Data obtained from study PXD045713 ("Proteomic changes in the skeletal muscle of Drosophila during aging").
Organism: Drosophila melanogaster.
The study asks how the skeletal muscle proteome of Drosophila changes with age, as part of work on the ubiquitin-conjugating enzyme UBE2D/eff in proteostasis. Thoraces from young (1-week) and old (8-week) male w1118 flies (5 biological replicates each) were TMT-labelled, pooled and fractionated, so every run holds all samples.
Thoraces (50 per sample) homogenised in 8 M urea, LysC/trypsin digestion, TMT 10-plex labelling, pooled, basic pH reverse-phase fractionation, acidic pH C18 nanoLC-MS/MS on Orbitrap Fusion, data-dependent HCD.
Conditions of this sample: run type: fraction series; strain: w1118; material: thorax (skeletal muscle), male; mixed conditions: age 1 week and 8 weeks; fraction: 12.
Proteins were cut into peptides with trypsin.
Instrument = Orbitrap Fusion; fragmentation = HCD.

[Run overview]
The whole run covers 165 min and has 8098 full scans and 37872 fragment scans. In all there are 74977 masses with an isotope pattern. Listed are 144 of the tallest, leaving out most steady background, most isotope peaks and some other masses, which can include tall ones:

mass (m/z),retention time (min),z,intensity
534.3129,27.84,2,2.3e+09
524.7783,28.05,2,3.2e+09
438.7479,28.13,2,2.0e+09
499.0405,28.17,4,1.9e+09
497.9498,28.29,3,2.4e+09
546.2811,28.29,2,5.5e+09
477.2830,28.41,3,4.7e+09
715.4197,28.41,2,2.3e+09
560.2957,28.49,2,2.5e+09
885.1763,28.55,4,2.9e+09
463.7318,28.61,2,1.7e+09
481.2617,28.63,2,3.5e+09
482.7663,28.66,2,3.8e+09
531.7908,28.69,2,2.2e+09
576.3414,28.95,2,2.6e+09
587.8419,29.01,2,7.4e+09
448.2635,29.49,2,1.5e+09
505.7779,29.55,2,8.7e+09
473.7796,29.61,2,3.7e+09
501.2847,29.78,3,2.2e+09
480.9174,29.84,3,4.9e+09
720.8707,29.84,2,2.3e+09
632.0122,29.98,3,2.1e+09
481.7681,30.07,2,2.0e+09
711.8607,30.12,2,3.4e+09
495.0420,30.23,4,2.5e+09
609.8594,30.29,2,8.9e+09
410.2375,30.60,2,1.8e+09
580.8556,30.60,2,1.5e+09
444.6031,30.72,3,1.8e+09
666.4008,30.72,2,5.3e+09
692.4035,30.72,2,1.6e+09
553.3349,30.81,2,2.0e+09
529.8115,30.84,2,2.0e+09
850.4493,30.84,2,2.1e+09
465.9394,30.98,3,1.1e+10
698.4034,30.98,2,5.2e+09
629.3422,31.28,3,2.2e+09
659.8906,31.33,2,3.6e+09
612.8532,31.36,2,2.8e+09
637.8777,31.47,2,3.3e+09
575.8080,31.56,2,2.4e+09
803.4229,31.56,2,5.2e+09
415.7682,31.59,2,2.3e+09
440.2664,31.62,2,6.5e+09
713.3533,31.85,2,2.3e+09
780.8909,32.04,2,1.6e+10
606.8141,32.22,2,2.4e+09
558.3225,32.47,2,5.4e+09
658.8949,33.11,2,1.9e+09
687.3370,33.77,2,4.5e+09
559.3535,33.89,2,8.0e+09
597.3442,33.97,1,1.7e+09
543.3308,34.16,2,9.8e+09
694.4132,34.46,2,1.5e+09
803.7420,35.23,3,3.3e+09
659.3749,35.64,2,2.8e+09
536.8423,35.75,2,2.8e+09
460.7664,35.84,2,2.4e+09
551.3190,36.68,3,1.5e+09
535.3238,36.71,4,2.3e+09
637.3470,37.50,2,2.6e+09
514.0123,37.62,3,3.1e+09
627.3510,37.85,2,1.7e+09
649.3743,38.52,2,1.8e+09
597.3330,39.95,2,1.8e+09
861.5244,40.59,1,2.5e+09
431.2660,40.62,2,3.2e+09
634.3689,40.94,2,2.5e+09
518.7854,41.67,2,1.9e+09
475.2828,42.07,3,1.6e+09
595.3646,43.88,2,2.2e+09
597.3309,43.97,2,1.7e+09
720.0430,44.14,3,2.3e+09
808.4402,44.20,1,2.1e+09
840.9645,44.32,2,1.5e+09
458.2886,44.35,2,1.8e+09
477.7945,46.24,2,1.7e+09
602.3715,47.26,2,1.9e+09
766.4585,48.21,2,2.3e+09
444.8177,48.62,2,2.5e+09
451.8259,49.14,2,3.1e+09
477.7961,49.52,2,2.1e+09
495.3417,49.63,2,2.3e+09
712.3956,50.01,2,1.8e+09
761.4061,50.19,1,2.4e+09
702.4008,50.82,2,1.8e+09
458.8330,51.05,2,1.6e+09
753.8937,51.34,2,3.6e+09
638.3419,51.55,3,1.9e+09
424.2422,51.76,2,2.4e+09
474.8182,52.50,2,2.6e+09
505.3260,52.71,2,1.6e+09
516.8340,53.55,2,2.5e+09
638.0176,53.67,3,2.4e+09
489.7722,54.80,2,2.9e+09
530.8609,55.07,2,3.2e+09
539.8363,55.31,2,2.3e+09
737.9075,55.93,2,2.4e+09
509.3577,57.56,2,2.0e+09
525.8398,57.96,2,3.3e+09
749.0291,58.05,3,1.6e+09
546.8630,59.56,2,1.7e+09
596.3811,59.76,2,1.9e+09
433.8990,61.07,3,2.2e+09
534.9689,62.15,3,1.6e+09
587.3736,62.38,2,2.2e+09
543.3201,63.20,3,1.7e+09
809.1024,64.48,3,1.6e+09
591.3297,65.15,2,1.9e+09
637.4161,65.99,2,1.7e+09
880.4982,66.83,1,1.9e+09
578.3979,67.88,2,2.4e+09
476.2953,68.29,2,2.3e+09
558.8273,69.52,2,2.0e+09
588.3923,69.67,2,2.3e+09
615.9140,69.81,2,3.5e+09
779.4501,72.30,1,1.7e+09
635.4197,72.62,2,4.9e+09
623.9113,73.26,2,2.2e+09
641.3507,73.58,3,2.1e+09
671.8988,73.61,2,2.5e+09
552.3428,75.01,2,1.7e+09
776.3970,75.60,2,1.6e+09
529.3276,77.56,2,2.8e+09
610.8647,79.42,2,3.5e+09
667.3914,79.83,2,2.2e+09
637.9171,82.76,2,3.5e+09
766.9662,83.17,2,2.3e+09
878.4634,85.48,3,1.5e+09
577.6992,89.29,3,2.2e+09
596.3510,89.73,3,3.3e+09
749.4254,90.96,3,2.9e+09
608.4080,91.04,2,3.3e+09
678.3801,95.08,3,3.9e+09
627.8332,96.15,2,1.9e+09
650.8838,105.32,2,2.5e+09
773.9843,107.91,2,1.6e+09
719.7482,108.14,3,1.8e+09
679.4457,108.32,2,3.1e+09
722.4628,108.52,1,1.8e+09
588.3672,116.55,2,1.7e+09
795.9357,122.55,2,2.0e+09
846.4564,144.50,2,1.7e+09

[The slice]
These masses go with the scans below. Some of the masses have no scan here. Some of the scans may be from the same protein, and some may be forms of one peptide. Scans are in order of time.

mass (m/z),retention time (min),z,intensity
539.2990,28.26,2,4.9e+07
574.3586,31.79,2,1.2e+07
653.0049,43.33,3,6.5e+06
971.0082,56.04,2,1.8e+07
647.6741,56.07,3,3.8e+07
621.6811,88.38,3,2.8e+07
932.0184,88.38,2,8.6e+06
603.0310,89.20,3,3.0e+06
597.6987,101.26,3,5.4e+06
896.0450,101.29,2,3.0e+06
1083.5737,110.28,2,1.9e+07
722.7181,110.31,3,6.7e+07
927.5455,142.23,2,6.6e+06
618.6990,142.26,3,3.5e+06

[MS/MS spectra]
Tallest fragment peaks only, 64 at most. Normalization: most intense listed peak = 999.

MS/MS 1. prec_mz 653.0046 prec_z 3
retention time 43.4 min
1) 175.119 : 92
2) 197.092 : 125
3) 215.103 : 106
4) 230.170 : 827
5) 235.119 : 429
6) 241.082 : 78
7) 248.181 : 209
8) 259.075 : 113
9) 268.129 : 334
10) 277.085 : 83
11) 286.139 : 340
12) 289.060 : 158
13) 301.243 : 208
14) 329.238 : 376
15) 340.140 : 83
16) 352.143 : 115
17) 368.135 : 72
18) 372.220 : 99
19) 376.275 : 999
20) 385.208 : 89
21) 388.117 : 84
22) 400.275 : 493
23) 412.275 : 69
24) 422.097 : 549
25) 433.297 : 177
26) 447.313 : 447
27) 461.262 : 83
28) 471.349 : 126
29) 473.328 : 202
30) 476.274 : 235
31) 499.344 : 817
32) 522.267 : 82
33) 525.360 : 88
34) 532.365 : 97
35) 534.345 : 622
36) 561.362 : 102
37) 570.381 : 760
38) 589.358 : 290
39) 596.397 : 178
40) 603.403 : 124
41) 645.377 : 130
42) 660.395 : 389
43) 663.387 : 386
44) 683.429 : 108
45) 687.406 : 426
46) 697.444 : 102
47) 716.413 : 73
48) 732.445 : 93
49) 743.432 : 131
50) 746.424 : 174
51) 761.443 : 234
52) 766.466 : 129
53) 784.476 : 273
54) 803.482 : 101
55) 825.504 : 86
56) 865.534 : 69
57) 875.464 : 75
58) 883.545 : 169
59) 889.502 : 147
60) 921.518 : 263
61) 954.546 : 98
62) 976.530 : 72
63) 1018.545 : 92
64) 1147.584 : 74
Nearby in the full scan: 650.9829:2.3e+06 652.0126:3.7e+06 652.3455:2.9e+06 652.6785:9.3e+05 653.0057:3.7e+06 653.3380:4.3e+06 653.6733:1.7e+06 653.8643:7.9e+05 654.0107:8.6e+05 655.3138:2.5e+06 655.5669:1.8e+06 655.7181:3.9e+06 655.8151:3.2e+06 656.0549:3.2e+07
Matches:
1. (+229.16)-VM(+15.99)IATQEEM(+15.99)ESAK(+229.16), 99%
Source protein: NADH dehydrogenase [ubiquinone] 1 beta subcomplex subunit 7 (ND-B18, Q9VXZ0)
Ion assignments:
1) 175.119 : 92 "n/a"
2) 197.092 : 125 "n/a"
3) 215.103 : 106 "n/a"
4) 230.170 : 827 "intact tag"
5) 235.119 : 429 "n/a"
6) 241.082 : 78 "n/a"
7) 248.181 : 209 "n/a"
8) 259.075 : 113 "n/a"
9) 268.129 : 334 "n/a"
10) 277.085 : 83 "n/a"
11) 286.139 : 340 "n/a"
12) 289.060 : 158 "n/a"
13) 301.243 : 208 "a1"
14) 329.238 : 376 "b1"
15) 340.140 : 83 "n/a"
16) 352.143 : 115 "n/a"
17) 368.135 : 72 "n/a"
18) 372.220 : 99 "n/a"
19) 376.275 : 999 "y1"
20) 385.208 : 89 "n/a"
21) 388.117 : 84 "n/a"
22) 400.275 : 493 "n/a"
23) 412.275 : 69 "b2-CH4SO"
24) 422.097 : 549 "n/a"
25) 433.297 : 177 "n/a"
26) 447.313 : 447 "y2"
27) 461.262 : 83 "n/a"
28) 471.349 : 126 "n/a"
29) 473.328 : 202 "n/a"
30) 476.274 : 235 "b2"
31) 499.344 : 817 "n/a"
32) 522.267 : 82 "n/a"
33) 525.360 : 88 "b3-CH4SO"
34) 532.365 : 97 "n/a"
35) 534.345 : 622 "y3"
36) 561.362 : 102 "a3"
37) 570.381 : 760 "n/a"
38) 589.358 : 290 "b3"
39) 596.397 : 178 "b4-CH4SO"
40) 603.403 : 124 "n/a"
41) 645.377 : 130 "y4-H2O"
42) 660.395 : 389 "b4"
43) 663.387 : 386 "y4"
44) 683.429 : 108 "n/a"
45) 687.406 : 426 "n/a"
46) 697.444 : 102 "b5-CH4SO"
47) 716.413 : 73 "n/a"
48) 732.445 : 93 "n/a"
49) 743.432 : 131 "b5-H2O"
50) 746.424 : 174 "y5-CH4SO"
51) 761.443 : 234 "b5"
52) 766.466 : 129 "n/a"
53) 784.476 : 273 "n/a"
54) 803.482 : 101 "n/a"
55) 825.504 : 86 "b6-CH4SO"
56) 865.534 : 69 "n/a"
57) 875.464 : 75 "y6-CH4SO"
58) 883.545 : 169 "n/a"
59) 889.502 : 147 "b6"
60) 921.518 : 263 "n/a"
61) 954.546 : 98 "b7-CH4SO"
62) 976.530 : 72 "n/a"
63) 1018.545 : 92 "b7"
64) 1147.584 : 74 "b8"

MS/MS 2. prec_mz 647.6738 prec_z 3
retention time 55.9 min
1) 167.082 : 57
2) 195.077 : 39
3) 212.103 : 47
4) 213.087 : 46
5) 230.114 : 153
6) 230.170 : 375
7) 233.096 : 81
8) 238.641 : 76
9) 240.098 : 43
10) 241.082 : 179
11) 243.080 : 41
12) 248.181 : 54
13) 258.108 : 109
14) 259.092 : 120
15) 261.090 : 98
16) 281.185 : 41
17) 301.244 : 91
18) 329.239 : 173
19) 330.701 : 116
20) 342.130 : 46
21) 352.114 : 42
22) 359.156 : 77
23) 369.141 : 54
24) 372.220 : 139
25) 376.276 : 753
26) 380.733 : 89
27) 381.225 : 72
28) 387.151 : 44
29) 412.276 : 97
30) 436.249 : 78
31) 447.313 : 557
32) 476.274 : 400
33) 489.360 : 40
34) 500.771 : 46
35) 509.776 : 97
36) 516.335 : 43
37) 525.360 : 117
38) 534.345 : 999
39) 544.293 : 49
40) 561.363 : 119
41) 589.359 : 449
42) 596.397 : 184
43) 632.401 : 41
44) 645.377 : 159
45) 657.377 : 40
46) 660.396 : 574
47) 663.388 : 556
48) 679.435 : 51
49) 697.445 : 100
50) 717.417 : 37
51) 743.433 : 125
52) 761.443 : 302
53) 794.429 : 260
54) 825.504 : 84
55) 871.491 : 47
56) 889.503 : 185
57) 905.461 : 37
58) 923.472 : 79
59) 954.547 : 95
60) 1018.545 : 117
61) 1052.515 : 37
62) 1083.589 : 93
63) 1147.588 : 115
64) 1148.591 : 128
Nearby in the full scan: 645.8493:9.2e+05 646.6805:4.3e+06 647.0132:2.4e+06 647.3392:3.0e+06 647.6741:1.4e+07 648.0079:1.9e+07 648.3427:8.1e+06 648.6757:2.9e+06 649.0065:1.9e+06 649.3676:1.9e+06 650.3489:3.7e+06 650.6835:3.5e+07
Relative to scan 1, the neutral mass is about 15.99 Da lighter. Recurring here: that scan's b5, b6, b7, b8, y1, y2, y3 and y4.
Matches:
1. (+229.16)-VM(+15.99)IATQEEMESAK(+229.16), 99%
Source protein: NADH dehydrogenase [ubiquinone] 1 beta subcomplex subunit 7 (ND-B18, Q9VXZ0)
Ion assignments:
1) 167.082 : 57 "n/a"
2) 195.077 : 39 "n/a"
3) 212.103 : 47 "internal-TQ-H2O"
4) 213.087 : 46 "n/a"
5) 230.114 : 153 "internal-TQ"
6) 230.170 : 375 "intact tag"
7) 233.096 : 81 "internal-EM-CO"
8) 238.641 : 76 "n/a"
9) 240.098 : 43 "internal-QE-H2O"
10) 241.082 : 179 "internal-EE-H2O"
11) 243.080 : 41 "internal-EM-H2O"
12) 248.181 : 54 "n/a"
13) 258.108 : 109 "internal-QE"
14) 259.092 : 120 "internal-EE"
15) 261.090 : 98 "internal-EM"
16) 281.185 : 41 "n/a"
17) 301.244 : 91 "a1"
18) 329.239 : 173 "b1"
19) 330.701 : 116 "n/a"
20) 342.130 : 46 "n/a"
21) 352.114 : 42 "n/a"
22) 359.156 : 77 "internal-TQE"
23) 369.141 : 54 "internal-QEE-H2O"
24) 372.220 : 139 "n/a"
25) 376.276 : 753 "y1"
26) 380.733 : 89 "n/a"
27) 381.225 : 72 "n/a"
28) 387.151 : 44 "internal-QEE"
29) 412.276 : 97 "b2-CH4SO"
30) 436.249 : 78 "n/a"
31) 447.313 : 557 "y2"
32) 476.274 : 400 "b2"
33) 489.360 : 40 "n/a"
34) 500.771 : 46 "n/a"
35) 509.776 : 97 "n/a"
36) 516.335 : 43 "y3-H2O"
37) 525.360 : 117 "b3-CH4SO"
38) 534.345 : 999 "y3"
39) 544.293 : 49 "n/a"
40) 561.363 : 119 "a3"
41) 589.359 : 449 "b3"
42) 596.397 : 184 "b4-CH4SO"
43) 632.401 : 41 "a4"
44) 645.377 : 159 "y4-H2O"
45) 657.377 : 40 "n/a"
46) 660.396 : 574 "b4"
47) 663.388 : 556 "y4"
48) 679.435 : 51 "n/a"
49) 697.445 : 100 "b5-CH4SO"
50) 717.417 : 37 "n/a"
51) 743.433 : 125 "b5-H2O"
52) 761.443 : 302 "b5"
53) 794.429 : 260 "y5"
54) 825.504 : 84 "b6-CH4SO"
55) 871.491 : 47 "b6-H2O"
56) 889.503 : 185 "b6"
57) 905.461 : 37 "y6-H2O"
58) 923.472 : 79 "y6"
59) 954.547 : 95 "b7-CH4SO"
60) 1018.545 : 117 "b7"
61) 1052.515 : 37 "y7"
62) 1083.589 : 93 "b8-CH4SO"
63) 1147.588 : 115 "b8"
64) 1148.591 : 128 "b8 13C"

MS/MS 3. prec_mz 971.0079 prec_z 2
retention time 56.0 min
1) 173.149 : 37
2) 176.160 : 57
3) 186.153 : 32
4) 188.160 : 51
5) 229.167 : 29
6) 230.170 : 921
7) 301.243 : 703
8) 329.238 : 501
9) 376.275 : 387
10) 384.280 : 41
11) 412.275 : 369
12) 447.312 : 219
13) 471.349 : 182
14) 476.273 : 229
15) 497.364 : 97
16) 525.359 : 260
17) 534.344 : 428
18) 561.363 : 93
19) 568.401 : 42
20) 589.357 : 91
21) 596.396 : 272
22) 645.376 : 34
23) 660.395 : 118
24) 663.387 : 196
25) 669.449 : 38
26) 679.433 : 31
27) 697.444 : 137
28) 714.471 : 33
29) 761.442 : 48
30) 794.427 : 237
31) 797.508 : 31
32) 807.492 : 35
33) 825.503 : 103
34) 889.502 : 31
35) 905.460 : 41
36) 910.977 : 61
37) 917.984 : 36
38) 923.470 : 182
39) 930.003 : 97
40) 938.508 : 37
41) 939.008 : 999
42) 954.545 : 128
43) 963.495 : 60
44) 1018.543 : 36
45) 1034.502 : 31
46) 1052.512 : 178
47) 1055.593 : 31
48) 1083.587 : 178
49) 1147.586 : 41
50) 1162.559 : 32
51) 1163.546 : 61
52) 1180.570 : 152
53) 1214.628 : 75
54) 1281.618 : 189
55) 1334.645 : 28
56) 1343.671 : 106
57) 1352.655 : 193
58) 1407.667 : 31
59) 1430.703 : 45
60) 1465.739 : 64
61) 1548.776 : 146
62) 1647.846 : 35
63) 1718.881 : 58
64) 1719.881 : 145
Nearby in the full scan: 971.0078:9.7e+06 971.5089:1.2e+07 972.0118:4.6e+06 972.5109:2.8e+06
Same neutral mass as scan 2, in a different charge state and at about the same time. Shared peaks include scan 2's b8, y1, y2, y3, y4, y5, y6 and y7.
Matches:
1. (+229.16)-VM(+15.99)IATQEEMESAK(+229.16), 99%
Source protein: NADH dehydrogenase [ubiquinone] 1 beta subcomplex subunit 7 (ND-B18, Q9VXZ0)
Ion assignments:
1) 173.149 : 37 "n/a"
2) 176.160 : 57 "n/a"
3) 186.153 : 32 "n/a"
4) 188.160 : 51 "n/a"
5) 229.167 : 29 "n/a"
6) 230.170 : 921 "intact tag"
7) 301.243 : 703 "a1"
8) 329.238 : 501 "b1"
9) 376.275 : 387 "y1"
10) 384.280 : 41 "n/a"
11) 412.275 : 369 "b2-CH4SO"
12) 447.312 : 219 "y2"
13) 471.349 : 182 "n/a"
14) 476.273 : 229 "b2"
15) 497.364 : 97 "n/a"
16) 525.359 : 260 "b3-CH4SO"
17) 534.344 : 428 "y3"
18) 561.363 : 93 "a3"
19) 568.401 : 42 "n/a"
20) 589.357 : 91 "b3"
21) 596.396 : 272 "b4-CH4SO"
22) 645.376 : 34 "y4-H2O"
23) 660.395 : 118 "b4"
24) 663.387 : 196 "y4"
25) 669.449 : 38 "n/a"
26) 679.433 : 31 "n/a"
27) 697.444 : 137 "b5-CH4SO"
28) 714.471 : 33 "n/a"
29) 761.442 : 48 "b5"
30) 794.427 : 237 "y5"
31) 797.508 : 31 "n/a"
32) 807.492 : 35 "n/a"
33) 825.503 : 103 "b6-CH4SO"
34) 889.502 : 31 "b6"
35) 905.460 : 41 "y6-H2O"
36) 910.977 : 61 "n/a"
37) 917.984 : 36 "n/a"
38) 923.470 : 182 "y6"
39) 930.003 : 97 "n/a"
40) 938.508 : 37 "n/a"
41) 939.008 : 999 "p-CH4SO 2+"
42) 954.545 : 128 "b7-CH4SO"
43) 963.495 : 60 "n/a"
44) 1018.543 : 36 "b7"
45) 1034.502 : 31 "y7-H2O"
46) 1052.512 : 178 "y7"
47) 1055.593 : 31 "n/a"
48) 1083.587 : 178 "b8-CH4SO"
49) 1147.586 : 41 "b8"
50) 1162.559 : 32 "y8-H2O"
51) 1163.546 : 61 "y8-NH3"
52) 1180.570 : 152 "y8"
53) 1214.628 : 75 "b9-CH4SO"
54) 1281.618 : 189 "y9"
55) 1334.645 : 28 "y10-H2O"
56) 1343.671 : 106 "b10-CH4SO"
57) 1352.655 : 193 "y10"
58) 1407.667 : 31 "b10"
59) 1430.703 : 45 "b11-CH4SO"
60) 1465.739 : 64 "y11"
61) 1548.776 : 146 "y12-CH4SO"
62) 1647.846 : 35 "n/a"
63) 1718.881 : 58 "n/a"
64) 1719.881 : 145 "n/a"

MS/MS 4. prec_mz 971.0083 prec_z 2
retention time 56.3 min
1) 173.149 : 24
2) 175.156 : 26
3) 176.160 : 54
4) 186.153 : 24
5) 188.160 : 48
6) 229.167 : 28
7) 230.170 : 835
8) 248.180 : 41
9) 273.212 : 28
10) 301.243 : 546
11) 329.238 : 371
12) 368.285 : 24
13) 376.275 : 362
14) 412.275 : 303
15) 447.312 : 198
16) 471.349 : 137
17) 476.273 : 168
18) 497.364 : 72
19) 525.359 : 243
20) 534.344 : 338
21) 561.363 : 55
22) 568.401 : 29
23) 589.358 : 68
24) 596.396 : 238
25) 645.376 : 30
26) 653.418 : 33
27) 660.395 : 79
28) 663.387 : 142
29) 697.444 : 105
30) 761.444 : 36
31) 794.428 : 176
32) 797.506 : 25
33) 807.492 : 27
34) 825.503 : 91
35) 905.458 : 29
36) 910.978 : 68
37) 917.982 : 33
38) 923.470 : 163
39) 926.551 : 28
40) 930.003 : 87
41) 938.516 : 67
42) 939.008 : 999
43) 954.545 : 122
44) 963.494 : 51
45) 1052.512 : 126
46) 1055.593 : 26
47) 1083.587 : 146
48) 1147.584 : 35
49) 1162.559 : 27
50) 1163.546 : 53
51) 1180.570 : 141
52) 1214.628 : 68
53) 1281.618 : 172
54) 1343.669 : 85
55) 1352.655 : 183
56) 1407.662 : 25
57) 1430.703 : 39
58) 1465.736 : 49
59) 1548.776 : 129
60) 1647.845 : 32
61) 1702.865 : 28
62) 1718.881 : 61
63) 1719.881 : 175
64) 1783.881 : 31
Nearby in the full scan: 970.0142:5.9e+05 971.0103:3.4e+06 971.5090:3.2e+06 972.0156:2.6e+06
Same precursor as scan 3 and at about the same time. Recurring here: that scan's y4, y5, y6, y7, y8, y9, y10 and y11.
Matches:
1. (+229.16)-VM(+15.99)IATQEEMESAK(+229.16), 99%
Source protein: NADH dehydrogenase [ubiquinone] 1 beta subcomplex subunit 7 (ND-B18, Q9VXZ0)
Ion assignments:
1) 173.149 : 24 "n/a"
2) 175.156 : 26 "n/a"
3) 176.160 : 54 "n/a"
4) 186.153 : 24 "n/a"
5) 188.160 : 48 "n/a"
6) 229.167 : 28 "n/a"
7) 230.170 : 835 "intact tag"
8) 248.180 : 41 "n/a"
9) 273.212 : 28 "n/a"
10) 301.243 : 546 "a1"
11) 329.238 : 371 "b1"
12) 368.285 : 24 "n/a"
13) 376.275 : 362 "y1"
14) 412.275 : 303 "b2-CH4SO"
15) 447.312 : 198 "y2"
16) 471.349 : 137 "n/a"
17) 476.273 : 168 "b2"
18) 497.364 : 72 "n/a"
19) 525.359 : 243 "b3-CH4SO"
20) 534.344 : 338 "y3"
21) 561.363 : 55 "a3"
22) 568.401 : 29 "n/a"
23) 589.358 : 68 "b3"
24) 596.396 : 238 "b4-CH4SO"
25) 645.376 : 30 "y4-H2O"
26) 653.418 : 33 "n/a"
27) 660.395 : 79 "b4"
28) 663.387 : 142 "y4"
29) 697.444 : 105 "b5-CH4SO"
30) 761.444 : 36 "b5"
31) 794.428 : 176 "y5"
32) 797.506 : 25 "n/a"
33) 807.492 : 27 "n/a"
34) 825.503 : 91 "b6-CH4SO"
35) 905.458 : 29 "y6-H2O"
36) 910.978 : 68 "n/a"
37) 917.982 : 33 "n/a"
38) 923.470 : 163 "y6"
39) 926.551 : 28 "n/a"
40) 930.003 : 87 "n/a"
41) 938.516 : 67 "n/a"
42) 939.008 : 999 "p-CH4SO 2+"
43) 954.545 : 122 "b7-CH4SO"
44) 963.494 : 51 "n/a"
45) 1052.512 : 126 "y7"
46) 1055.593 : 26 "n/a"
47) 1083.587 : 146 "b8-CH4SO"
48) 1147.584 : 35 "b8"
49) 1162.559 : 27 "y8-H2O"
50) 1163.546 : 53 "y8-NH3"
51) 1180.570 : 141 "y8"
52) 1214.628 : 68 "b9-CH4SO"
53) 1281.618 : 172 "y9"
54) 1343.669 : 85 "b10-CH4SO"
55) 1352.655 : 183 "y10"
56) 1407.662 : 25 "b10"
57) 1430.703 : 39 "b11-CH4SO"
58) 1465.736 : 49 "y11"
59) 1548.776 : 129 "y12-CH4SO"
60) 1647.845 : 32 "n/a"
61) 1702.865 : 28 "n/a"
62) 1718.881 : 61 "n/a"
63) 1719.881 : 175 "n/a"
64) 1783.881 : 31 "n/a"

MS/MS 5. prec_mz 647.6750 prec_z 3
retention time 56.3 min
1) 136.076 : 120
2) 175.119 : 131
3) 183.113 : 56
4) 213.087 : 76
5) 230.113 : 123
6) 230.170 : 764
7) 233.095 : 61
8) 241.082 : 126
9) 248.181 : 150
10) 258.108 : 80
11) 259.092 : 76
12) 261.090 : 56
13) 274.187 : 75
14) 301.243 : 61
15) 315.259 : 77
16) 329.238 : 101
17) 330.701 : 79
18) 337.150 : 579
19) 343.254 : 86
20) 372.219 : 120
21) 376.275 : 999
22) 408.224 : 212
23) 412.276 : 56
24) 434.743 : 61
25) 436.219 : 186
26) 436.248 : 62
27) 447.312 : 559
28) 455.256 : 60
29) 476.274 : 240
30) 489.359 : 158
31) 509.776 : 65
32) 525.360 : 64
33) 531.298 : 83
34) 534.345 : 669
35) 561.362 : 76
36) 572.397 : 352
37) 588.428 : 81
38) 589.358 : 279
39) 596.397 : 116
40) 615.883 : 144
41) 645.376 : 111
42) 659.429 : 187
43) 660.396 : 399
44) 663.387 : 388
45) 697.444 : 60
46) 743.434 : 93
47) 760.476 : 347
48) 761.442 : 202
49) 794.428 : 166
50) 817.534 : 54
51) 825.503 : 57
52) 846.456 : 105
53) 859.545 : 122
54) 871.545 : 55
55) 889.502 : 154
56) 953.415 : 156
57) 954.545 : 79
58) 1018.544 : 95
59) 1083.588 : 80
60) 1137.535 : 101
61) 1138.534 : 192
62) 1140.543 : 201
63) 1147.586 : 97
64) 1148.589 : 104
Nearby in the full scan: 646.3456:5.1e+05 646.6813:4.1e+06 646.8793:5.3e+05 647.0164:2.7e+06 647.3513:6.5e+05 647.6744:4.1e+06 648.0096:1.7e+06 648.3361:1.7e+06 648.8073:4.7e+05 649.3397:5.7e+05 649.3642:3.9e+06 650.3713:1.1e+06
The same neutral mass as scan 4, in a different charge state and at about the same time. Recurring here: that scan's b4, b5, b8, y1, y2, y3, y4 and y5.
Matches:
1. (+229.16)-VM(+15.99)IATQEEMESAK(+229.16), 99%
Source protein: NADH dehydrogenase [ubiquinone] 1 beta subcomplex subunit 7 (ND-B18, Q9VXZ0)
Ion assignments:
1) 136.076 : 120 "n/a"
2) 175.119 : 131 "n/a"
3) 183.113 : 56 "n/a"
4) 213.087 : 76 "n/a"
5) 230.113 : 123 "internal-TQ"
6) 230.170 : 764 "intact tag"
7) 233.095 : 61 "internal-EM-CO"
8) 241.082 : 126 "internal-EE-H2O"
9) 248.181 : 150 "n/a"
10) 258.108 : 80 "internal-QE"
11) 259.092 : 76 "internal-EE"
12) 261.090 : 56 "internal-EM"
13) 274.187 : 75 "n/a"
14) 301.243 : 61 "a1"
15) 315.259 : 77 "n/a"
16) 329.238 : 101 "b1"
17) 330.701 : 79 "n/a"
18) 337.150 : 579 "n/a"
19) 343.254 : 86 "n/a"
20) 372.219 : 120 "n/a"
21) 376.275 : 999 "y1"
22) 408.224 : 212 "n/a"
23) 412.276 : 56 "b2-CH4SO"
24) 434.743 : 61 "n/a"
25) 436.219 : 186 "n/a"
26) 436.248 : 62 "n/a"
27) 447.312 : 559 "y2"
28) 455.256 : 60 "n/a"
29) 476.274 : 240 "b2"
30) 489.359 : 158 "n/a"
31) 509.776 : 65 "n/a"
32) 525.360 : 64 "b3-CH4SO"
33) 531.298 : 83 "n/a"
34) 534.345 : 669 "y3"
35) 561.362 : 76 "a3"
36) 572.397 : 352 "n/a"
37) 588.428 : 81 "n/a"
38) 589.358 : 279 "b3"
39) 596.397 : 116 "b4-CH4SO"
40) 615.883 : 144 "n/a"
41) 645.376 : 111 "y4-H2O"
42) 659.429 : 187 "n/a"
43) 660.396 : 399 "b4"
44) 663.387 : 388 "y4"
45) 697.444 : 60 "b5-CH4SO"
46) 743.434 : 93 "b5-H2O"
47) 760.476 : 347 "n/a"
48) 761.442 : 202 "b5"
49) 794.428 : 166 "y5"
50) 817.534 : 54 "n/a"
51) 825.503 : 57 "b6-CH4SO"
52) 846.456 : 105 "n/a"
53) 859.545 : 122 "n/a"
54) 871.545 : 55 "n/a"
55) 889.502 : 154 "b6"
56) 953.415 : 156 "n/a"
57) 954.545 : 79 "b7-CH4SO"
58) 1018.544 : 95 "b7"
59) 1083.588 : 80 "b8-CH4SO"
60) 1137.535 : 101 "n/a"
61) 1138.534 : 192 "n/a"
62) 1140.543 : 201 "n/a"
63) 1147.586 : 97 "b8"
64) 1148.589 : 104 "b8 13C"

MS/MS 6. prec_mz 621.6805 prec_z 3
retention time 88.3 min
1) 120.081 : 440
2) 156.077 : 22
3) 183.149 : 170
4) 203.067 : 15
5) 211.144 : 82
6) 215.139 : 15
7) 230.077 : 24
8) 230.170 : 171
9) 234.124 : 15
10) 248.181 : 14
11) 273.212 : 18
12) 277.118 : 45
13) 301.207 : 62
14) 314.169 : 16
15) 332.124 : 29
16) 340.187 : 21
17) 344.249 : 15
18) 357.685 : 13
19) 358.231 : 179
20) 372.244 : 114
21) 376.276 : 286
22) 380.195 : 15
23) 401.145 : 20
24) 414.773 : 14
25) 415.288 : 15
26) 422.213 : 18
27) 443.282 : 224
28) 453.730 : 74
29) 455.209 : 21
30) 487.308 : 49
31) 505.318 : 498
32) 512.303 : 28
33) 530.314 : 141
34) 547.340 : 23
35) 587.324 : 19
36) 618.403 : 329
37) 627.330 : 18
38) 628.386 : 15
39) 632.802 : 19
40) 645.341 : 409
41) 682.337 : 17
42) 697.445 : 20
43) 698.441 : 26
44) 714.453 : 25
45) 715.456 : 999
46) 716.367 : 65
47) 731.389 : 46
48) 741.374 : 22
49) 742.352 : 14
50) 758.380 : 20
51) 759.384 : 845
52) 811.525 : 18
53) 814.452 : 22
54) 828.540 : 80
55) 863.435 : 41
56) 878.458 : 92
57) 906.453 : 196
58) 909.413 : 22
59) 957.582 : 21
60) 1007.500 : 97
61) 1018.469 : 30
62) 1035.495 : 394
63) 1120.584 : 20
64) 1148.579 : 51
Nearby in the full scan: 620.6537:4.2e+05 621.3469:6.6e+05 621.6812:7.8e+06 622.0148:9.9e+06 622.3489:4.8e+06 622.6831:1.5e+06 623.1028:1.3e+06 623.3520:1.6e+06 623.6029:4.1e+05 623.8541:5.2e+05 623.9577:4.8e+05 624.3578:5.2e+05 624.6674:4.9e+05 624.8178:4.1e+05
Matches:
1. (+229.16)-AAASDNFELPLEK(+229.16), 99%
Source protein: Ankyrin 2, isoform U (Ank2, M9MRX4)
Ion assignments:
1) 120.081 : 440 "imm. F"
2) 156.077 : 22 "n/a"
3) 183.149 : 170 "internal-LP-CO"
4) 203.067 : 15 "internal-SD"
5) 211.144 : 82 "internal-LP"
6) 215.139 : 15 "n/a"
7) 230.077 : 24 "internal-DN"
8) 230.170 : 171 "intact tag"
9) 234.124 : 15 "n/a"
10) 248.181 : 14 "n/a"
11) 273.212 : 18 "a1"
12) 277.118 : 45 "internal-FE"
13) 301.207 : 62 "b1"
14) 314.169 : 16 "n/a"
15) 332.124 : 29 "n/a"
16) 340.187 : 21 "internal-ELP"
17) 344.249 : 15 "a2"
18) 357.685 : 13 "n/a"
19) 358.231 : 179 "y4 2+"
20) 372.244 : 114 "b2"
21) 376.276 : 286 "y1"
22) 380.195 : 15 "n/a"
23) 401.145 : 20 "n/a"
24) 414.773 : 14 "y5 2+"
25) 415.288 : 15 "a3"
26) 422.213 : 18 "n/a"
27) 443.282 : 224 "b3"
28) 453.730 : 74 "n/a"
29) 455.209 : 21 "n/a"
30) 487.308 : 49 "y2-H2O"
31) 505.318 : 498 "y2"
32) 512.303 : 28 "b4-H2O"
33) 530.314 : 141 "b4"
34) 547.340 : 23 "n/a"
35) 587.324 : 19 "n/a"
36) 618.403 : 329 "y3"
37) 627.330 : 18 "b5-H2O"
38) 628.386 : 15 "n/a"
39) 632.802 : 19 "n/a"
40) 645.341 : 409 "b5"
41) 682.337 : 17 "n/a"
42) 697.445 : 20 "y4-H2O"
43) 698.441 : 26 "n/a"
44) 714.453 : 25 "n/a"
45) 715.456 : 999 "y4"
46) 716.367 : 65 "n/a"
47) 731.389 : 46 "a6"
48) 741.374 : 22 "b6-H2O"
49) 742.352 : 14 "b6-NH3"
50) 758.380 : 20 "n/a"
51) 759.384 : 845 "b6"
52) 811.525 : 18 "n/a"
53) 814.452 : 22 "n/a"
54) 828.540 : 80 "y5"
55) 863.435 : 41 "n/a"
56) 878.458 : 92 "a7"
57) 906.453 : 196 "b7"
58) 909.413 : 22 "n/a"
59) 957.582 : 21 "y6"
60) 1007.500 : 97 "a8"
61) 1018.469 : 30 "b8-NH3"
62) 1035.495 : 394 "b8"
63) 1120.584 : 20 "a9"
64) 1148.579 : 51 "b9"

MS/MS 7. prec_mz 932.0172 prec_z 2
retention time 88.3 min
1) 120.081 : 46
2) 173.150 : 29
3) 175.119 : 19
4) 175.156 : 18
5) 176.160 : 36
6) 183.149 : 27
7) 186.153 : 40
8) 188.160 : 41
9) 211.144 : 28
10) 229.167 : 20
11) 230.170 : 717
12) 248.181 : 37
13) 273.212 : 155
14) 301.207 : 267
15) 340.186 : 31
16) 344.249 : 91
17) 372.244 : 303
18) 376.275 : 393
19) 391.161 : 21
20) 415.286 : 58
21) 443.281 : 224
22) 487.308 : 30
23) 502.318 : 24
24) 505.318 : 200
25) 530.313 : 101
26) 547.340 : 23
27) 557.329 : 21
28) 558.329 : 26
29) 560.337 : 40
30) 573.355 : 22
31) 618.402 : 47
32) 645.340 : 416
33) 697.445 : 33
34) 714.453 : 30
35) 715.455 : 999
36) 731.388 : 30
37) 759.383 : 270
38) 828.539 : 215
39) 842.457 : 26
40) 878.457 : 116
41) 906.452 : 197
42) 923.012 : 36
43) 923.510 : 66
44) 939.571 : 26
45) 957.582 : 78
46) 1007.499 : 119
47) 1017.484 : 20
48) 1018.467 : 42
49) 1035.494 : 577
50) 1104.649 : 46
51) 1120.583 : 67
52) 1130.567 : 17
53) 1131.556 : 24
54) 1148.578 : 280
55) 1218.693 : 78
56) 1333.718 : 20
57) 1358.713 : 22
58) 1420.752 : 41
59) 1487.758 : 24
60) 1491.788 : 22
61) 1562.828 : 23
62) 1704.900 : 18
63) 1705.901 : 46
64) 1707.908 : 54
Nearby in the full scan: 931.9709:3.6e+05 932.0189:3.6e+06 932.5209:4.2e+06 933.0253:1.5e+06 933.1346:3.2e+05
Same neutral mass as scan 6, in a different charge state and at about the same time. Shared peaks include scan 6's b8, b9, y1, y2, y3, y4, y5 and y6.
Matches:
1. (+229.16)-AAASDNFELPLEK(+229.16), 99%
Source protein: Ankyrin 2, isoform U (Ank2, M9MRX4)
Ion assignments:
1) 120.081 : 46 "imm. F"
2) 173.150 : 29 "n/a"
3) 175.119 : 19 "n/a"
4) 175.156 : 18 "n/a"
5) 176.160 : 36 "n/a"
6) 183.149 : 27 "internal-LP-CO"
7) 186.153 : 40 "n/a"
8) 188.160 : 41 "n/a"
9) 211.144 : 28 "internal-LP"
10) 229.167 : 20 "n/a"
11) 230.170 : 717 "intact tag"
12) 248.181 : 37 "n/a"
13) 273.212 : 155 "a1"
14) 301.207 : 267 "b1"
15) 340.186 : 31 "internal-ELP"
16) 344.249 : 91 "a2"
17) 372.244 : 303 "b2"
18) 376.275 : 393 "y1"
19) 391.161 : 21 "internal-NFE"
20) 415.286 : 58 "a3"
21) 443.281 : 224 "b3"
22) 487.308 : 30 "y2-H2O"
23) 502.318 : 24 "a4"
24) 505.318 : 200 "y2"
25) 530.313 : 101 "b4"
26) 547.340 : 23 "n/a"
27) 557.329 : 21 "n/a"
28) 558.329 : 26 "n/a"
29) 560.337 : 40 "n/a"
30) 573.355 : 22 "n/a"
31) 618.402 : 47 "y3"
32) 645.340 : 416 "b5"
33) 697.445 : 33 "y4-H2O"
34) 714.453 : 30 "n/a"
35) 715.455 : 999 "y4"
36) 731.388 : 30 "a6"
37) 759.383 : 270 "b6"
38) 828.539 : 215 "y5"
39) 842.457 : 26 "n/a"
40) 878.457 : 116 "a7"
41) 906.452 : 197 "b7"
42) 923.012 : 36 "p-H2O 2+"
43) 923.510 : 66 "p-NH3 2+"
44) 939.571 : 26 "y6-H2O"
45) 957.582 : 78 "y6"
46) 1007.499 : 119 "a8"
47) 1017.484 : 20 "b8-H2O"
48) 1018.467 : 42 "b8-NH3"
49) 1035.494 : 577 "b8"
50) 1104.649 : 46 "y7"
51) 1120.583 : 67 "a9"
52) 1130.567 : 17 "b9-H2O"
53) 1131.556 : 24 "b9-NH3"
54) 1148.578 : 280 "b9"
55) 1218.693 : 78 "y8"
56) 1333.718 : 20 "y9"
57) 1358.713 : 22 "b11"
58) 1420.752 : 41 "y10"
59) 1487.758 : 24 "b12"
60) 1491.788 : 22 "y11"
61) 1562.828 : 23 "y12"
62) 1704.900 : 18 "n/a"
63) 1705.901 : 46 "n/a"
64) 1707.908 : 54 "n/a"

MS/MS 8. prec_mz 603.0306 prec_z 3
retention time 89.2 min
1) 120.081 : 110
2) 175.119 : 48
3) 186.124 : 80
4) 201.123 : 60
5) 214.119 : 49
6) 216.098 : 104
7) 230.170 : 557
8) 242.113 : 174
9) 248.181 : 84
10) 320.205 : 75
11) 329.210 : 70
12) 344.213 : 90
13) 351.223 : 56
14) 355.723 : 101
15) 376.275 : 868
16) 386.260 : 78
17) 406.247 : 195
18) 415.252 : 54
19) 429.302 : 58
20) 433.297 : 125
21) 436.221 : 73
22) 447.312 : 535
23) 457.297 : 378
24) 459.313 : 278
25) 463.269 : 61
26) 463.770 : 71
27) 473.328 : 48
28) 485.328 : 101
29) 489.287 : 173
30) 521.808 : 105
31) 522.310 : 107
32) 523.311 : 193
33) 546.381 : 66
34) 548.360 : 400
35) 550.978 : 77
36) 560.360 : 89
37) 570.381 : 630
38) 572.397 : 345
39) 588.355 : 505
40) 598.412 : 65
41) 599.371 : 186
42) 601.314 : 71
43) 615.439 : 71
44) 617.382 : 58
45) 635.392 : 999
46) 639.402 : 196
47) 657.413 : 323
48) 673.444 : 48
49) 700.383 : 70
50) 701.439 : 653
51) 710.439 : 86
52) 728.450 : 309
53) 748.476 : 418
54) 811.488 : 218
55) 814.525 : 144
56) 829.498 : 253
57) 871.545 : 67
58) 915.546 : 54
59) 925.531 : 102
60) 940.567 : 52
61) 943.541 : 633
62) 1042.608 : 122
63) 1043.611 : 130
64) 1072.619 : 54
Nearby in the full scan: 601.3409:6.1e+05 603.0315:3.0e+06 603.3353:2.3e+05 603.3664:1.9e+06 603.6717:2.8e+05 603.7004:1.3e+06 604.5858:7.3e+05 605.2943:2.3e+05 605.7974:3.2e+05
Matches:
1. (+229.16)-GTTVLLGSNVLM(+15.99)K(+229.16), 99%
Source protein: Probable cytochrome P450 12d1 distal, mitochondrial (Cyp12d1-d, Q7KR10) (or a close relative)
Ion assignments:
1) 120.081 : 110 "n/a"
2) 175.119 : 48 "n/a"
3) 186.124 : 80 "n/a"
4) 201.123 : 60 "n/a"
5) 214.119 : 49 "n/a"
6) 216.098 : 104 "n/a"
7) 230.170 : 557 "intact tag"
8) 242.113 : 174 "n/a"
9) 248.181 : 84 "n/a"
10) 320.205 : 75 "n/a"
11) 329.210 : 70 "n/a"
12) 344.213 : 90 "n/a"
13) 351.223 : 56 "n/a"
14) 355.723 : 101 "n/a"
15) 376.275 : 868 "y1"
16) 386.260 : 78 "n/a"
17) 406.247 : 195 "n/a"
18) 415.252 : 54 "internal-TTVL"
19) 429.302 : 58 "n/a"
20) 433.297 : 125 "n/a"
21) 436.221 : 73 "n/a"
22) 447.312 : 535 "n/a"
23) 457.297 : 378 "n/a"
24) 459.313 : 278 "y2-CH4SO"
25) 463.269 : 61 "n/a"
26) 463.770 : 71 "n/a"
27) 473.328 : 48 "n/a"
28) 485.328 : 101 "n/a"
29) 489.287 : 173 "b3"
30) 521.808 : 105 "n/a"
31) 522.310 : 107 "n/a"
32) 523.311 : 193 "y2"
33) 546.381 : 66 "n/a"
34) 548.360 : 400 "n/a"
35) 550.978 : 77 "n/a"
36) 560.360 : 89 "a4"
37) 570.381 : 630 "n/a"
38) 572.397 : 345 "y3-CH4SO"
39) 588.355 : 505 "b4"
40) 598.412 : 65 "n/a"
41) 599.371 : 186 "n/a"
42) 601.314 : 71 "n/a"
43) 615.439 : 71 "n/a"
44) 617.382 : 58 "n/a"
45) 635.392 : 999 "n/a"
46) 639.402 : 196 "n/a"
47) 657.413 : 323 "n/a"
48) 673.444 : 48 "a5"
49) 700.383 : 70 "n/a"
50) 701.439 : 653 "b5"
51) 710.439 : 86 "n/a"
52) 728.450 : 309 "n/a"
53) 748.476 : 418 "n/a"
54) 811.488 : 218 "n/a"
55) 814.525 : 144 "b6"
56) 829.498 : 253 "n/a"
57) 871.545 : 67 "b7"
58) 915.546 : 54 "n/a"
59) 925.531 : 102 "n/a"
60) 940.567 : 52 "b8-H2O"
61) 943.541 : 633 "n/a"
62) 1042.608 : 122 "n/a"
63) 1043.611 : 130 "n/a"
64) 1072.619 : 54 "b9"

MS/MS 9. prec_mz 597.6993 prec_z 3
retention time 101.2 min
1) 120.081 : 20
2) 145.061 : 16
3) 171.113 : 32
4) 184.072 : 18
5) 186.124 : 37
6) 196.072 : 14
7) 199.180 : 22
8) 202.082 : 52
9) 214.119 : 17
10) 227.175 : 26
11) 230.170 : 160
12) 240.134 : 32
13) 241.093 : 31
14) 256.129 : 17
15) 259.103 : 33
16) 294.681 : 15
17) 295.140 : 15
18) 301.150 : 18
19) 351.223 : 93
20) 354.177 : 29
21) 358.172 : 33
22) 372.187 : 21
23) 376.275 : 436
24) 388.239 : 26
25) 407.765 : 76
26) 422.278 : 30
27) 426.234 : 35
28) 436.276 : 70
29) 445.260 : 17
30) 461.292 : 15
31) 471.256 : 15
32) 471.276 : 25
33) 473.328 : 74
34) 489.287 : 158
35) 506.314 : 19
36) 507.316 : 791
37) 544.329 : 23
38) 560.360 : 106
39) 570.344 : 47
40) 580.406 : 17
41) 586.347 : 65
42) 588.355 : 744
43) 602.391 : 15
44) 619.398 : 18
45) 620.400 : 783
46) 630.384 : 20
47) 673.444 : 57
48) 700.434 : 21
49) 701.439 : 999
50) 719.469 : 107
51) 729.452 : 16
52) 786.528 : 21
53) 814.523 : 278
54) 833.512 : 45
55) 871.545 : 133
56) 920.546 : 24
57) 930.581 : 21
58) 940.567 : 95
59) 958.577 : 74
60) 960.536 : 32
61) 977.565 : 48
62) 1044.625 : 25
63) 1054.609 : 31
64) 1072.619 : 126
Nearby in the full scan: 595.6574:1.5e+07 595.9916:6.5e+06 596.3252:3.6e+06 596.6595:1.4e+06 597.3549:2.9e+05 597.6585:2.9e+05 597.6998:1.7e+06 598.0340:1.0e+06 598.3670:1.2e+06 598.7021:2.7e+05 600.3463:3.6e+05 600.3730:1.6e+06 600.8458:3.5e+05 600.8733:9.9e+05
Compared with scan 8, the neutral mass is about 15.99 Da lighter. Shared peaks include scan 8's b3, b4, b5, b6, b7, b9 and y1. Moved by the same mass: scan 8's y2 to 507.316.
Matches:
1. (+229.16)-GTTVLLGSNVLMK(+229.16), 99%
Source protein: Probable cytochrome P450 12d1 distal, mitochondrial (Cyp12d1-d, Q7KR10) (or a close relative)
Ion assignments:
1) 120.081 : 20 "n/a"
2) 145.061 : 16 "internal-GS"
3) 171.113 : 32 "internal-LG"
4) 184.072 : 18 "internal-SN-H2O"
5) 186.124 : 37 "internal-NV-CO"
6) 196.072 : 14 "n/a"
7) 199.180 : 22 "internal-LL-CO"
8) 202.082 : 52 "internal-SN"
9) 214.119 : 17 "internal-NV"
10) 227.175 : 26 "internal-LL"
11) 230.170 : 160 "intact tag"
12) 240.134 : 32 "n/a"
13) 241.093 : 31 "internal-GSN-H2O"
14) 256.129 : 17 "n/a"
15) 259.103 : 33 "internal-GSN"
16) 294.681 : 15 "n/a"
17) 295.140 : 15 "n/a"
18) 301.150 : 18 "internal-SNV"
19) 351.223 : 93 "n/a"
20) 354.177 : 29 "n/a"
21) 358.172 : 33 "internal-GSNV"
22) 372.187 : 21 "internal-LGSN"
23) 376.275 : 436 "y1"
24) 388.239 : 26 "b2"
25) 407.765 : 76 "n/a"
26) 422.278 : 30 "n/a"
27) 426.234 : 35 "n/a"
28) 436.276 : 70 "n/a"
29) 445.260 : 17 "n/a"
30) 461.292 : 15 "a3"
31) 471.256 : 15 "n/a"
32) 471.276 : 25 "b3-H2O"
33) 473.328 : 74 "n/a"
34) 489.287 : 158 "b3"
35) 506.314 : 19 "n/a"
36) 507.316 : 791 "y2"
37) 544.329 : 23 "n/a"
38) 560.360 : 106 "a4"
39) 570.344 : 47 "b4-H2O"
40) 580.406 : 17 "n/a"
41) 586.347 : 65 "n/a"
42) 588.355 : 744 "b4"
43) 602.391 : 15 "y3-H2O"
44) 619.398 : 18 "n/a"
45) 620.400 : 783 "y3"
46) 630.384 : 20 "n/a"
47) 673.444 : 57 "a5"
48) 700.434 : 21 "n/a"
49) 701.439 : 999 "b5"
50) 719.469 : 107 "y4"
51) 729.452 : 16 "n/a"
52) 786.528 : 21 "a6"
53) 814.523 : 278 "b6"
54) 833.512 : 45 "y5"
55) 871.545 : 133 "b7"
56) 920.546 : 24 "y6"
57) 930.581 : 21 "a8"
58) 940.567 : 95 "b8-H2O"
59) 958.577 : 74 "b8"
60) 960.536 : 32 "y7-NH3"
61) 977.565 : 48 "y7"
62) 1044.625 : 25 "a9"
63) 1054.609 : 31 "b9-H2O"
64) 1072.619 : 126 "b9"

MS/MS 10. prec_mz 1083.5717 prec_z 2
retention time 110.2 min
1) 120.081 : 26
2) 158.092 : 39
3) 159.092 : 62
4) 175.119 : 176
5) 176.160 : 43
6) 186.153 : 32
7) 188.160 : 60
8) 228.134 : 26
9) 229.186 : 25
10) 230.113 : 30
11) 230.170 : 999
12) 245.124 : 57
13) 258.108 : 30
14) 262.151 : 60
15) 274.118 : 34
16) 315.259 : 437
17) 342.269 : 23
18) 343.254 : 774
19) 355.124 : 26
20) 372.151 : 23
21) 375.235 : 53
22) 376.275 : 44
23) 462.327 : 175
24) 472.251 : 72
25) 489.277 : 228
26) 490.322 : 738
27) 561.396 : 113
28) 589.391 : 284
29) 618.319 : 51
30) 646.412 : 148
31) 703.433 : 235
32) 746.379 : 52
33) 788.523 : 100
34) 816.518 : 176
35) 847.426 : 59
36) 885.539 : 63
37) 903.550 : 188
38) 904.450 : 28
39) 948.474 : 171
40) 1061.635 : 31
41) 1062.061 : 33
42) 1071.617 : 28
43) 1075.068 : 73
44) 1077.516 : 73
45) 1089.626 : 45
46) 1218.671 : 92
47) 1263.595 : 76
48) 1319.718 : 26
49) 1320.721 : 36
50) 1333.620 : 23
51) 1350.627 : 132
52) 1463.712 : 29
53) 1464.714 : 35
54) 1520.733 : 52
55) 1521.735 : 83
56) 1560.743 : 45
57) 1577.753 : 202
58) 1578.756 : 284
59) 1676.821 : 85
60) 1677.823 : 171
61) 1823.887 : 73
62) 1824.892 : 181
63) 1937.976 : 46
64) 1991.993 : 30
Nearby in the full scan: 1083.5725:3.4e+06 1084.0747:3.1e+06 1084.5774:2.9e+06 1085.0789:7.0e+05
Matches:
1. (+229.16)-LFVGGLSWETTQENLSR, 99%
Source protein: Heterogeneous nuclear ribonucleoprotein 27C (Hrb27C, P48809)
Ion assignments:
1) 120.081 : 26 "imm. F"
2) 158.092 : 39 "y1-NH3"
3) 159.092 : 62 "imm. W"
4) 175.119 : 176 "y1"
5) 176.160 : 43 "n/a"
6) 186.153 : 32 "n/a"
7) 188.160 : 60 "n/a"
8) 228.134 : 26 "internal-NL"
9) 229.186 : 25 "n/a"
10) 230.113 : 30 "internal-TQ"
11) 230.170 : 999 "intact tag"
12) 245.124 : 57 "y2-NH3"
13) 258.108 : 30 "internal-QE"
14) 262.151 : 60 "y2"
15) 274.118 : 34 "internal-SW"
16) 315.259 : 437 "a1"
17) 342.269 : 23 "n/a"
18) 343.254 : 774 "b1"
19) 355.124 : 26 "n/a"
20) 372.151 : 23 "internal-QEN"
21) 375.235 : 53 "y3"
22) 376.275 : 44 "n/a"
23) 462.327 : 175 "a2"
24) 472.251 : 72 "y4-NH3"
25) 489.277 : 228 "y4"
26) 490.322 : 738 "b2"
27) 561.396 : 113 "a3"
28) 589.391 : 284 "b3"
29) 618.319 : 51 "y5"
30) 646.412 : 148 "b4"
31) 703.433 : 235 "b5"
32) 746.379 : 52 "y6"
33) 788.523 : 100 "a6"
34) 816.518 : 176 "b6"
35) 847.426 : 59 "y7"
36) 885.539 : 63 "b7-H2O"
37) 903.550 : 188 "b7"
38) 904.450 : 28 "n/a"
39) 948.474 : 171 "y8"
40) 1061.635 : 31 "a8"
41) 1062.061 : 33 "n/a"
42) 1071.617 : 28 "b8-H2O"
43) 1075.068 : 73 "p-NH3 2+"
44) 1077.516 : 73 "y9"
45) 1089.626 : 45 "b8"
46) 1218.671 : 92 "b9"
47) 1263.595 : 76 "y10"
48) 1319.718 : 26 "b10"
49) 1320.721 : 36 "b10 13C"
50) 1333.620 : 23 "n/a"
51) 1350.627 : 132 "y11"
52) 1463.712 : 29 "y12"
53) 1464.714 : 35 "y12 13C"
54) 1520.733 : 52 "y13"
55) 1521.735 : 83 "y13 13C"
56) 1560.743 : 45 "n/a"
57) 1577.753 : 202 "y14"
58) 1578.756 : 284 "y14 13C"
59) 1676.821 : 85 "y15"
60) 1677.823 : 171 "n/a"
61) 1823.887 : 73 "y16"
62) 1824.892 : 181 "n/a"
63) 1937.976 : 46 "n/a"
64) 1991.993 : 30 "n/a"

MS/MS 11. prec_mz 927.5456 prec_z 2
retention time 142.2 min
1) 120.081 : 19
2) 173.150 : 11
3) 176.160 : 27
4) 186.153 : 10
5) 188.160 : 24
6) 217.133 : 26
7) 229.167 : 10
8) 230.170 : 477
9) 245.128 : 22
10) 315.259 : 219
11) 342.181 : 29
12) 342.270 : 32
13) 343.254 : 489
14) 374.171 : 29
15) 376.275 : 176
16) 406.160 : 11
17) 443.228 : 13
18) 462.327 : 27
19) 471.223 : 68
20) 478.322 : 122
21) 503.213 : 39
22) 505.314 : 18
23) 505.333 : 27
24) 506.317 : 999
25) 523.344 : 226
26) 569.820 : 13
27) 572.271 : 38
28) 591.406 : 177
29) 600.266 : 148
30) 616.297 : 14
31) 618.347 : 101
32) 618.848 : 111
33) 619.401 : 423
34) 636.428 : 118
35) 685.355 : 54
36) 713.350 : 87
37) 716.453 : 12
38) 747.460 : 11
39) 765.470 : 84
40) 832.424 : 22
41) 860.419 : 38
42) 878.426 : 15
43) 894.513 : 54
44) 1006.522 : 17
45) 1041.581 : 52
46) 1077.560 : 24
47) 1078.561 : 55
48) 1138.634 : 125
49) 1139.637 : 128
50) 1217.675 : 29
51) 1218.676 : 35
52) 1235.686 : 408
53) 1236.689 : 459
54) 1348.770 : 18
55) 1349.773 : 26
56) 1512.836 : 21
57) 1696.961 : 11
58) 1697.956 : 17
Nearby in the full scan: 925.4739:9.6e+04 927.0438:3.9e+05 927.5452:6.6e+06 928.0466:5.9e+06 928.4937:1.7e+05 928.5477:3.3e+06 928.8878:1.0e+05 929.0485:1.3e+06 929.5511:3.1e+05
Matches:
1. (+229.16)-IYIPPFEEIFK(+229.16), 99%
Source protein: Pre-mRNA-splicing factor CWC22 homolog (ncm, Q9VJ87)
Ion assignments:
1) 120.081 : 19 "imm. F"
2) 173.150 : 11 "n/a"
3) 176.160 : 27 "n/a"
4) 186.153 : 10 "n/a"
5) 188.160 : 24 "n/a"
6) 217.133 : 26 "internal-PF-CO"
7) 229.167 : 10 "n/a"
8) 230.170 : 477 "intact tag"
9) 245.128 : 22 "internal-PF"
10) 315.259 : 219 "a1"
11) 342.181 : 29 "internal-PPF"
12) 342.270 : 32 "n/a"
13) 343.254 : 489 "b1"
14) 374.171 : 29 "internal-PFE"
15) 376.275 : 176 "y1"
16) 406.160 : 11 "internal-FEE"
17) 443.228 : 13 "n/a"
18) 462.327 : 27 "n/a"
19) 471.223 : 68 "internal-PPFE"
20) 478.322 : 122 "a2"
21) 503.213 : 39 "internal-PFEE"
22) 505.314 : 18 "n/a"
23) 505.333 : 27 "y2-H2O"
24) 506.317 : 999 "b2"
25) 523.344 : 226 "y2"
26) 569.820 : 13 "y7 2+"
27) 572.271 : 38 "n/a"
28) 591.406 : 177 "a3"
29) 600.266 : 148 "internal-PPFEE"
30) 616.297 : 14 "internal-PFEEI"
31) 618.347 : 101 "y8 2+"
32) 618.848 : 111 "y8 2+ 13C"
33) 619.401 : 423 "b3"
34) 636.428 : 118 "y3"
35) 685.355 : 54 "n/a"
36) 713.350 : 87 "internal-PPFEEI"
37) 716.453 : 12 "b4"
38) 747.460 : 11 "y4-H2O"
39) 765.470 : 84 "y4"
40) 832.424 : 22 "n/a"
41) 860.419 : 38 "n/a"
42) 878.426 : 15 "n/a"
43) 894.513 : 54 "y5"
44) 1006.522 : 17 "n/a"
45) 1041.581 : 52 "y6"
46) 1077.560 : 24 "n/a"
47) 1078.561 : 55 "n/a"
48) 1138.634 : 125 "y7"
49) 1139.637 : 128 "y7 13C"
50) 1217.675 : 29 "y8-H2O"
51) 1218.676 : 35 "y8-H2O 13C"
52) 1235.686 : 408 "y8"
53) 1236.689 : 459 "y8 13C"
54) 1348.770 : 18 "y9"
55) 1349.773 : 26 "y9 13C"
56) 1512.836 : 21 "n/a"
57) 1696.961 : 11 "n/a"
58) 1697.956 : 17 "n/a"

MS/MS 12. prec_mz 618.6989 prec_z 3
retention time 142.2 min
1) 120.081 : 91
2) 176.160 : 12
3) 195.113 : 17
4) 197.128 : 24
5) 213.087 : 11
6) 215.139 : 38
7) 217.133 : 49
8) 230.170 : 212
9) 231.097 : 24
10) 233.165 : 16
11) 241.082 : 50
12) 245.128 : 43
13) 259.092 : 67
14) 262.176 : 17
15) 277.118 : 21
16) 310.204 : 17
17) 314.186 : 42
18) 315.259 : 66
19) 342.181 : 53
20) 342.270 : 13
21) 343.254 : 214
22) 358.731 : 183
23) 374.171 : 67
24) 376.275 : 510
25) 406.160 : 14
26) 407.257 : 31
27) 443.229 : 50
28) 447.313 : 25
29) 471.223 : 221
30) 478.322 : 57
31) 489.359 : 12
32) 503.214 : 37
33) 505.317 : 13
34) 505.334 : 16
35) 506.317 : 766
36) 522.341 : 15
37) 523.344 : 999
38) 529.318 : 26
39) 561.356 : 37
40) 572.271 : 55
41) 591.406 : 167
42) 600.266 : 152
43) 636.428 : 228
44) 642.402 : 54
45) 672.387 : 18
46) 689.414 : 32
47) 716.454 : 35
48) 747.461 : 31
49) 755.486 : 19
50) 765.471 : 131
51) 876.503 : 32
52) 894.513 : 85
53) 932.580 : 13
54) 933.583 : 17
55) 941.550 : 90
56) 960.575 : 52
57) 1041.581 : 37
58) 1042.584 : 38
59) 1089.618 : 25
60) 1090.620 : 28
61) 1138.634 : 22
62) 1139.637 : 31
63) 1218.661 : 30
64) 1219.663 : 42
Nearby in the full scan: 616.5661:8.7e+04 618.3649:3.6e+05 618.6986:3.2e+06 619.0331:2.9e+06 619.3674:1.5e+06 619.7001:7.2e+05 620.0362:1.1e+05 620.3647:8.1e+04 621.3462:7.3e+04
The same neutral mass as scan 11, in a different charge state and at about the same time. The peaks in common include that scan's b4, y1, y2, y3, y4, y5, y6 and y7.
Matches:
1. (+229.16)-IYIPPFEEIFK(+229.16), 99%
Source protein: Pre-mRNA-splicing factor CWC22 homolog (ncm, Q9VJ87)
Ion assignments:
1) 120.081 : 91 "imm. F"
2) 176.160 : 12 "n/a"
3) 195.113 : 17 "internal-PP"
4) 197.128 : 24 "n/a"
5) 213.087 : 11 "n/a"
6) 215.139 : 38 "n/a"
7) 217.133 : 49 "internal-PF-CO"
8) 230.170 : 212 "intact tag"
9) 231.097 : 24 "internal-EE-CO"
10) 233.165 : 16 "n/a"
11) 241.082 : 50 "internal-EE-H2O"
12) 245.128 : 43 "internal-PF"
13) 259.092 : 67 "internal-EE"
14) 262.176 : 17 "y2 2+"
15) 277.118 : 21 "internal-FE"
16) 310.204 : 17 "y3-NH3 2+"
17) 314.186 : 42 "n/a"
18) 315.259 : 66 "a1"
19) 342.181 : 53 "internal-PPF"
20) 342.270 : 13 "n/a"
21) 343.254 : 214 "b1"
22) 358.731 : 183 "n/a"
23) 374.171 : 67 "internal-PFE"
24) 376.275 : 510 "y1"
25) 406.160 : 14 "internal-FEE"
26) 407.257 : 31 "n/a"
27) 443.229 : 50 "n/a"
28) 447.313 : 25 "n/a"
29) 471.223 : 221 "internal-PPFE"
30) 478.322 : 57 "a2"
31) 489.359 : 12 "n/a"
32) 503.214 : 37 "internal-PFEE"
33) 505.317 : 13 "n/a"
34) 505.334 : 16 "y2-H2O"
35) 506.317 : 766 "b2"
36) 522.341 : 15 "n/a"
37) 523.344 : 999 "y2"
38) 529.318 : 26 "n/a"
39) 561.356 : 37 "n/a"
40) 572.271 : 55 "n/a"
41) 591.406 : 167 "a3"
42) 600.266 : 152 "internal-PPFEE"
43) 636.428 : 228 "y3"
44) 642.402 : 54 "n/a"
45) 672.387 : 18 "n/a"
46) 689.414 : 32 "n/a"
47) 716.454 : 35 "b4"
48) 747.461 : 31 "y4-H2O"
49) 755.486 : 19 "n/a"
50) 765.471 : 131 "y4"
51) 876.503 : 32 "y5-H2O"
52) 894.513 : 85 "y5"
53) 932.580 : 13 "a6"
54) 933.583 : 17 "n/a"
55) 941.550 : 90 "n/a"
56) 960.575 : 52 "b6"
57) 1041.581 : 37 "y6"
58) 1042.584 : 38 "y6 13C"
59) 1089.618 : 25 "b7"
60) 1090.620 : 28 "b7 13C"
61) 1138.634 : 22 "y7"
62) 1139.637 : 31 "y7 13C"
63) 1218.661 : 30 "b8"
64) 1219.663 : 42 "b8 13C"

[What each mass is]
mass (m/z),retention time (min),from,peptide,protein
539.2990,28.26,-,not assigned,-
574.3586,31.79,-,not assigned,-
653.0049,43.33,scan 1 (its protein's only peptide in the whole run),(+229.16)-VM(+15.99)IATQEEM(+15.99)ESAK(+229.16),ND-B18 (rests on one peptide)
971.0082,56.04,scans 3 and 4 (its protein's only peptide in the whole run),(+229.16)-VM(+15.99)IATQEEMESAK(+229.16),ND-B18 (rests on one peptide)
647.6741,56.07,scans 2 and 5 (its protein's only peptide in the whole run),(+229.16)-VM(+15.99)IATQEEMESAK(+229.16),ND-B18 (rests on one peptide)
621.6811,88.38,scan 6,(+229.16)-AAASDNFELPLEK(+229.16),Ank2
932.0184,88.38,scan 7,(+229.16)-AAASDNFELPLEK(+229.16),Ank2
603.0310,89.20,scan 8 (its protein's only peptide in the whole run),(+229.16)-GTTVLLGSNVLM(+15.99)K(+229.16),Cyp12d1-d (or a close relative) (rests on one peptide)
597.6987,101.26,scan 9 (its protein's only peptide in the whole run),(+229.16)-GTTVLLGSNVLMK(+229.16),Cyp12d1-d (or a close relative) (rests on one peptide)
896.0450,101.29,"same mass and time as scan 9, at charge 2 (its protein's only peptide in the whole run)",(+229.16)-GTTVLLGSNVLMK(+229.16),Cyp12d1-d (or a close relative) (rests on one peptide)
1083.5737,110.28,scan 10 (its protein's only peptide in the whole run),(+229.16)-LFVGGLSWETTQENLSR,Hrb27C (rests on one peptide)
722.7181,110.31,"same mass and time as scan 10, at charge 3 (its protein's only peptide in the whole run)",(+229.16)-LFVGGLSWETTQENLSR,Hrb27C (rests on one peptide)
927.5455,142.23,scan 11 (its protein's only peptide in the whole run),(+229.16)-IYIPPFEEIFK(+229.16),ncm (rests on one peptide)
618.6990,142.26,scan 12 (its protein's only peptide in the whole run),(+229.16)-IYIPPFEEIFK(+229.16),ncm (rests on one peptide)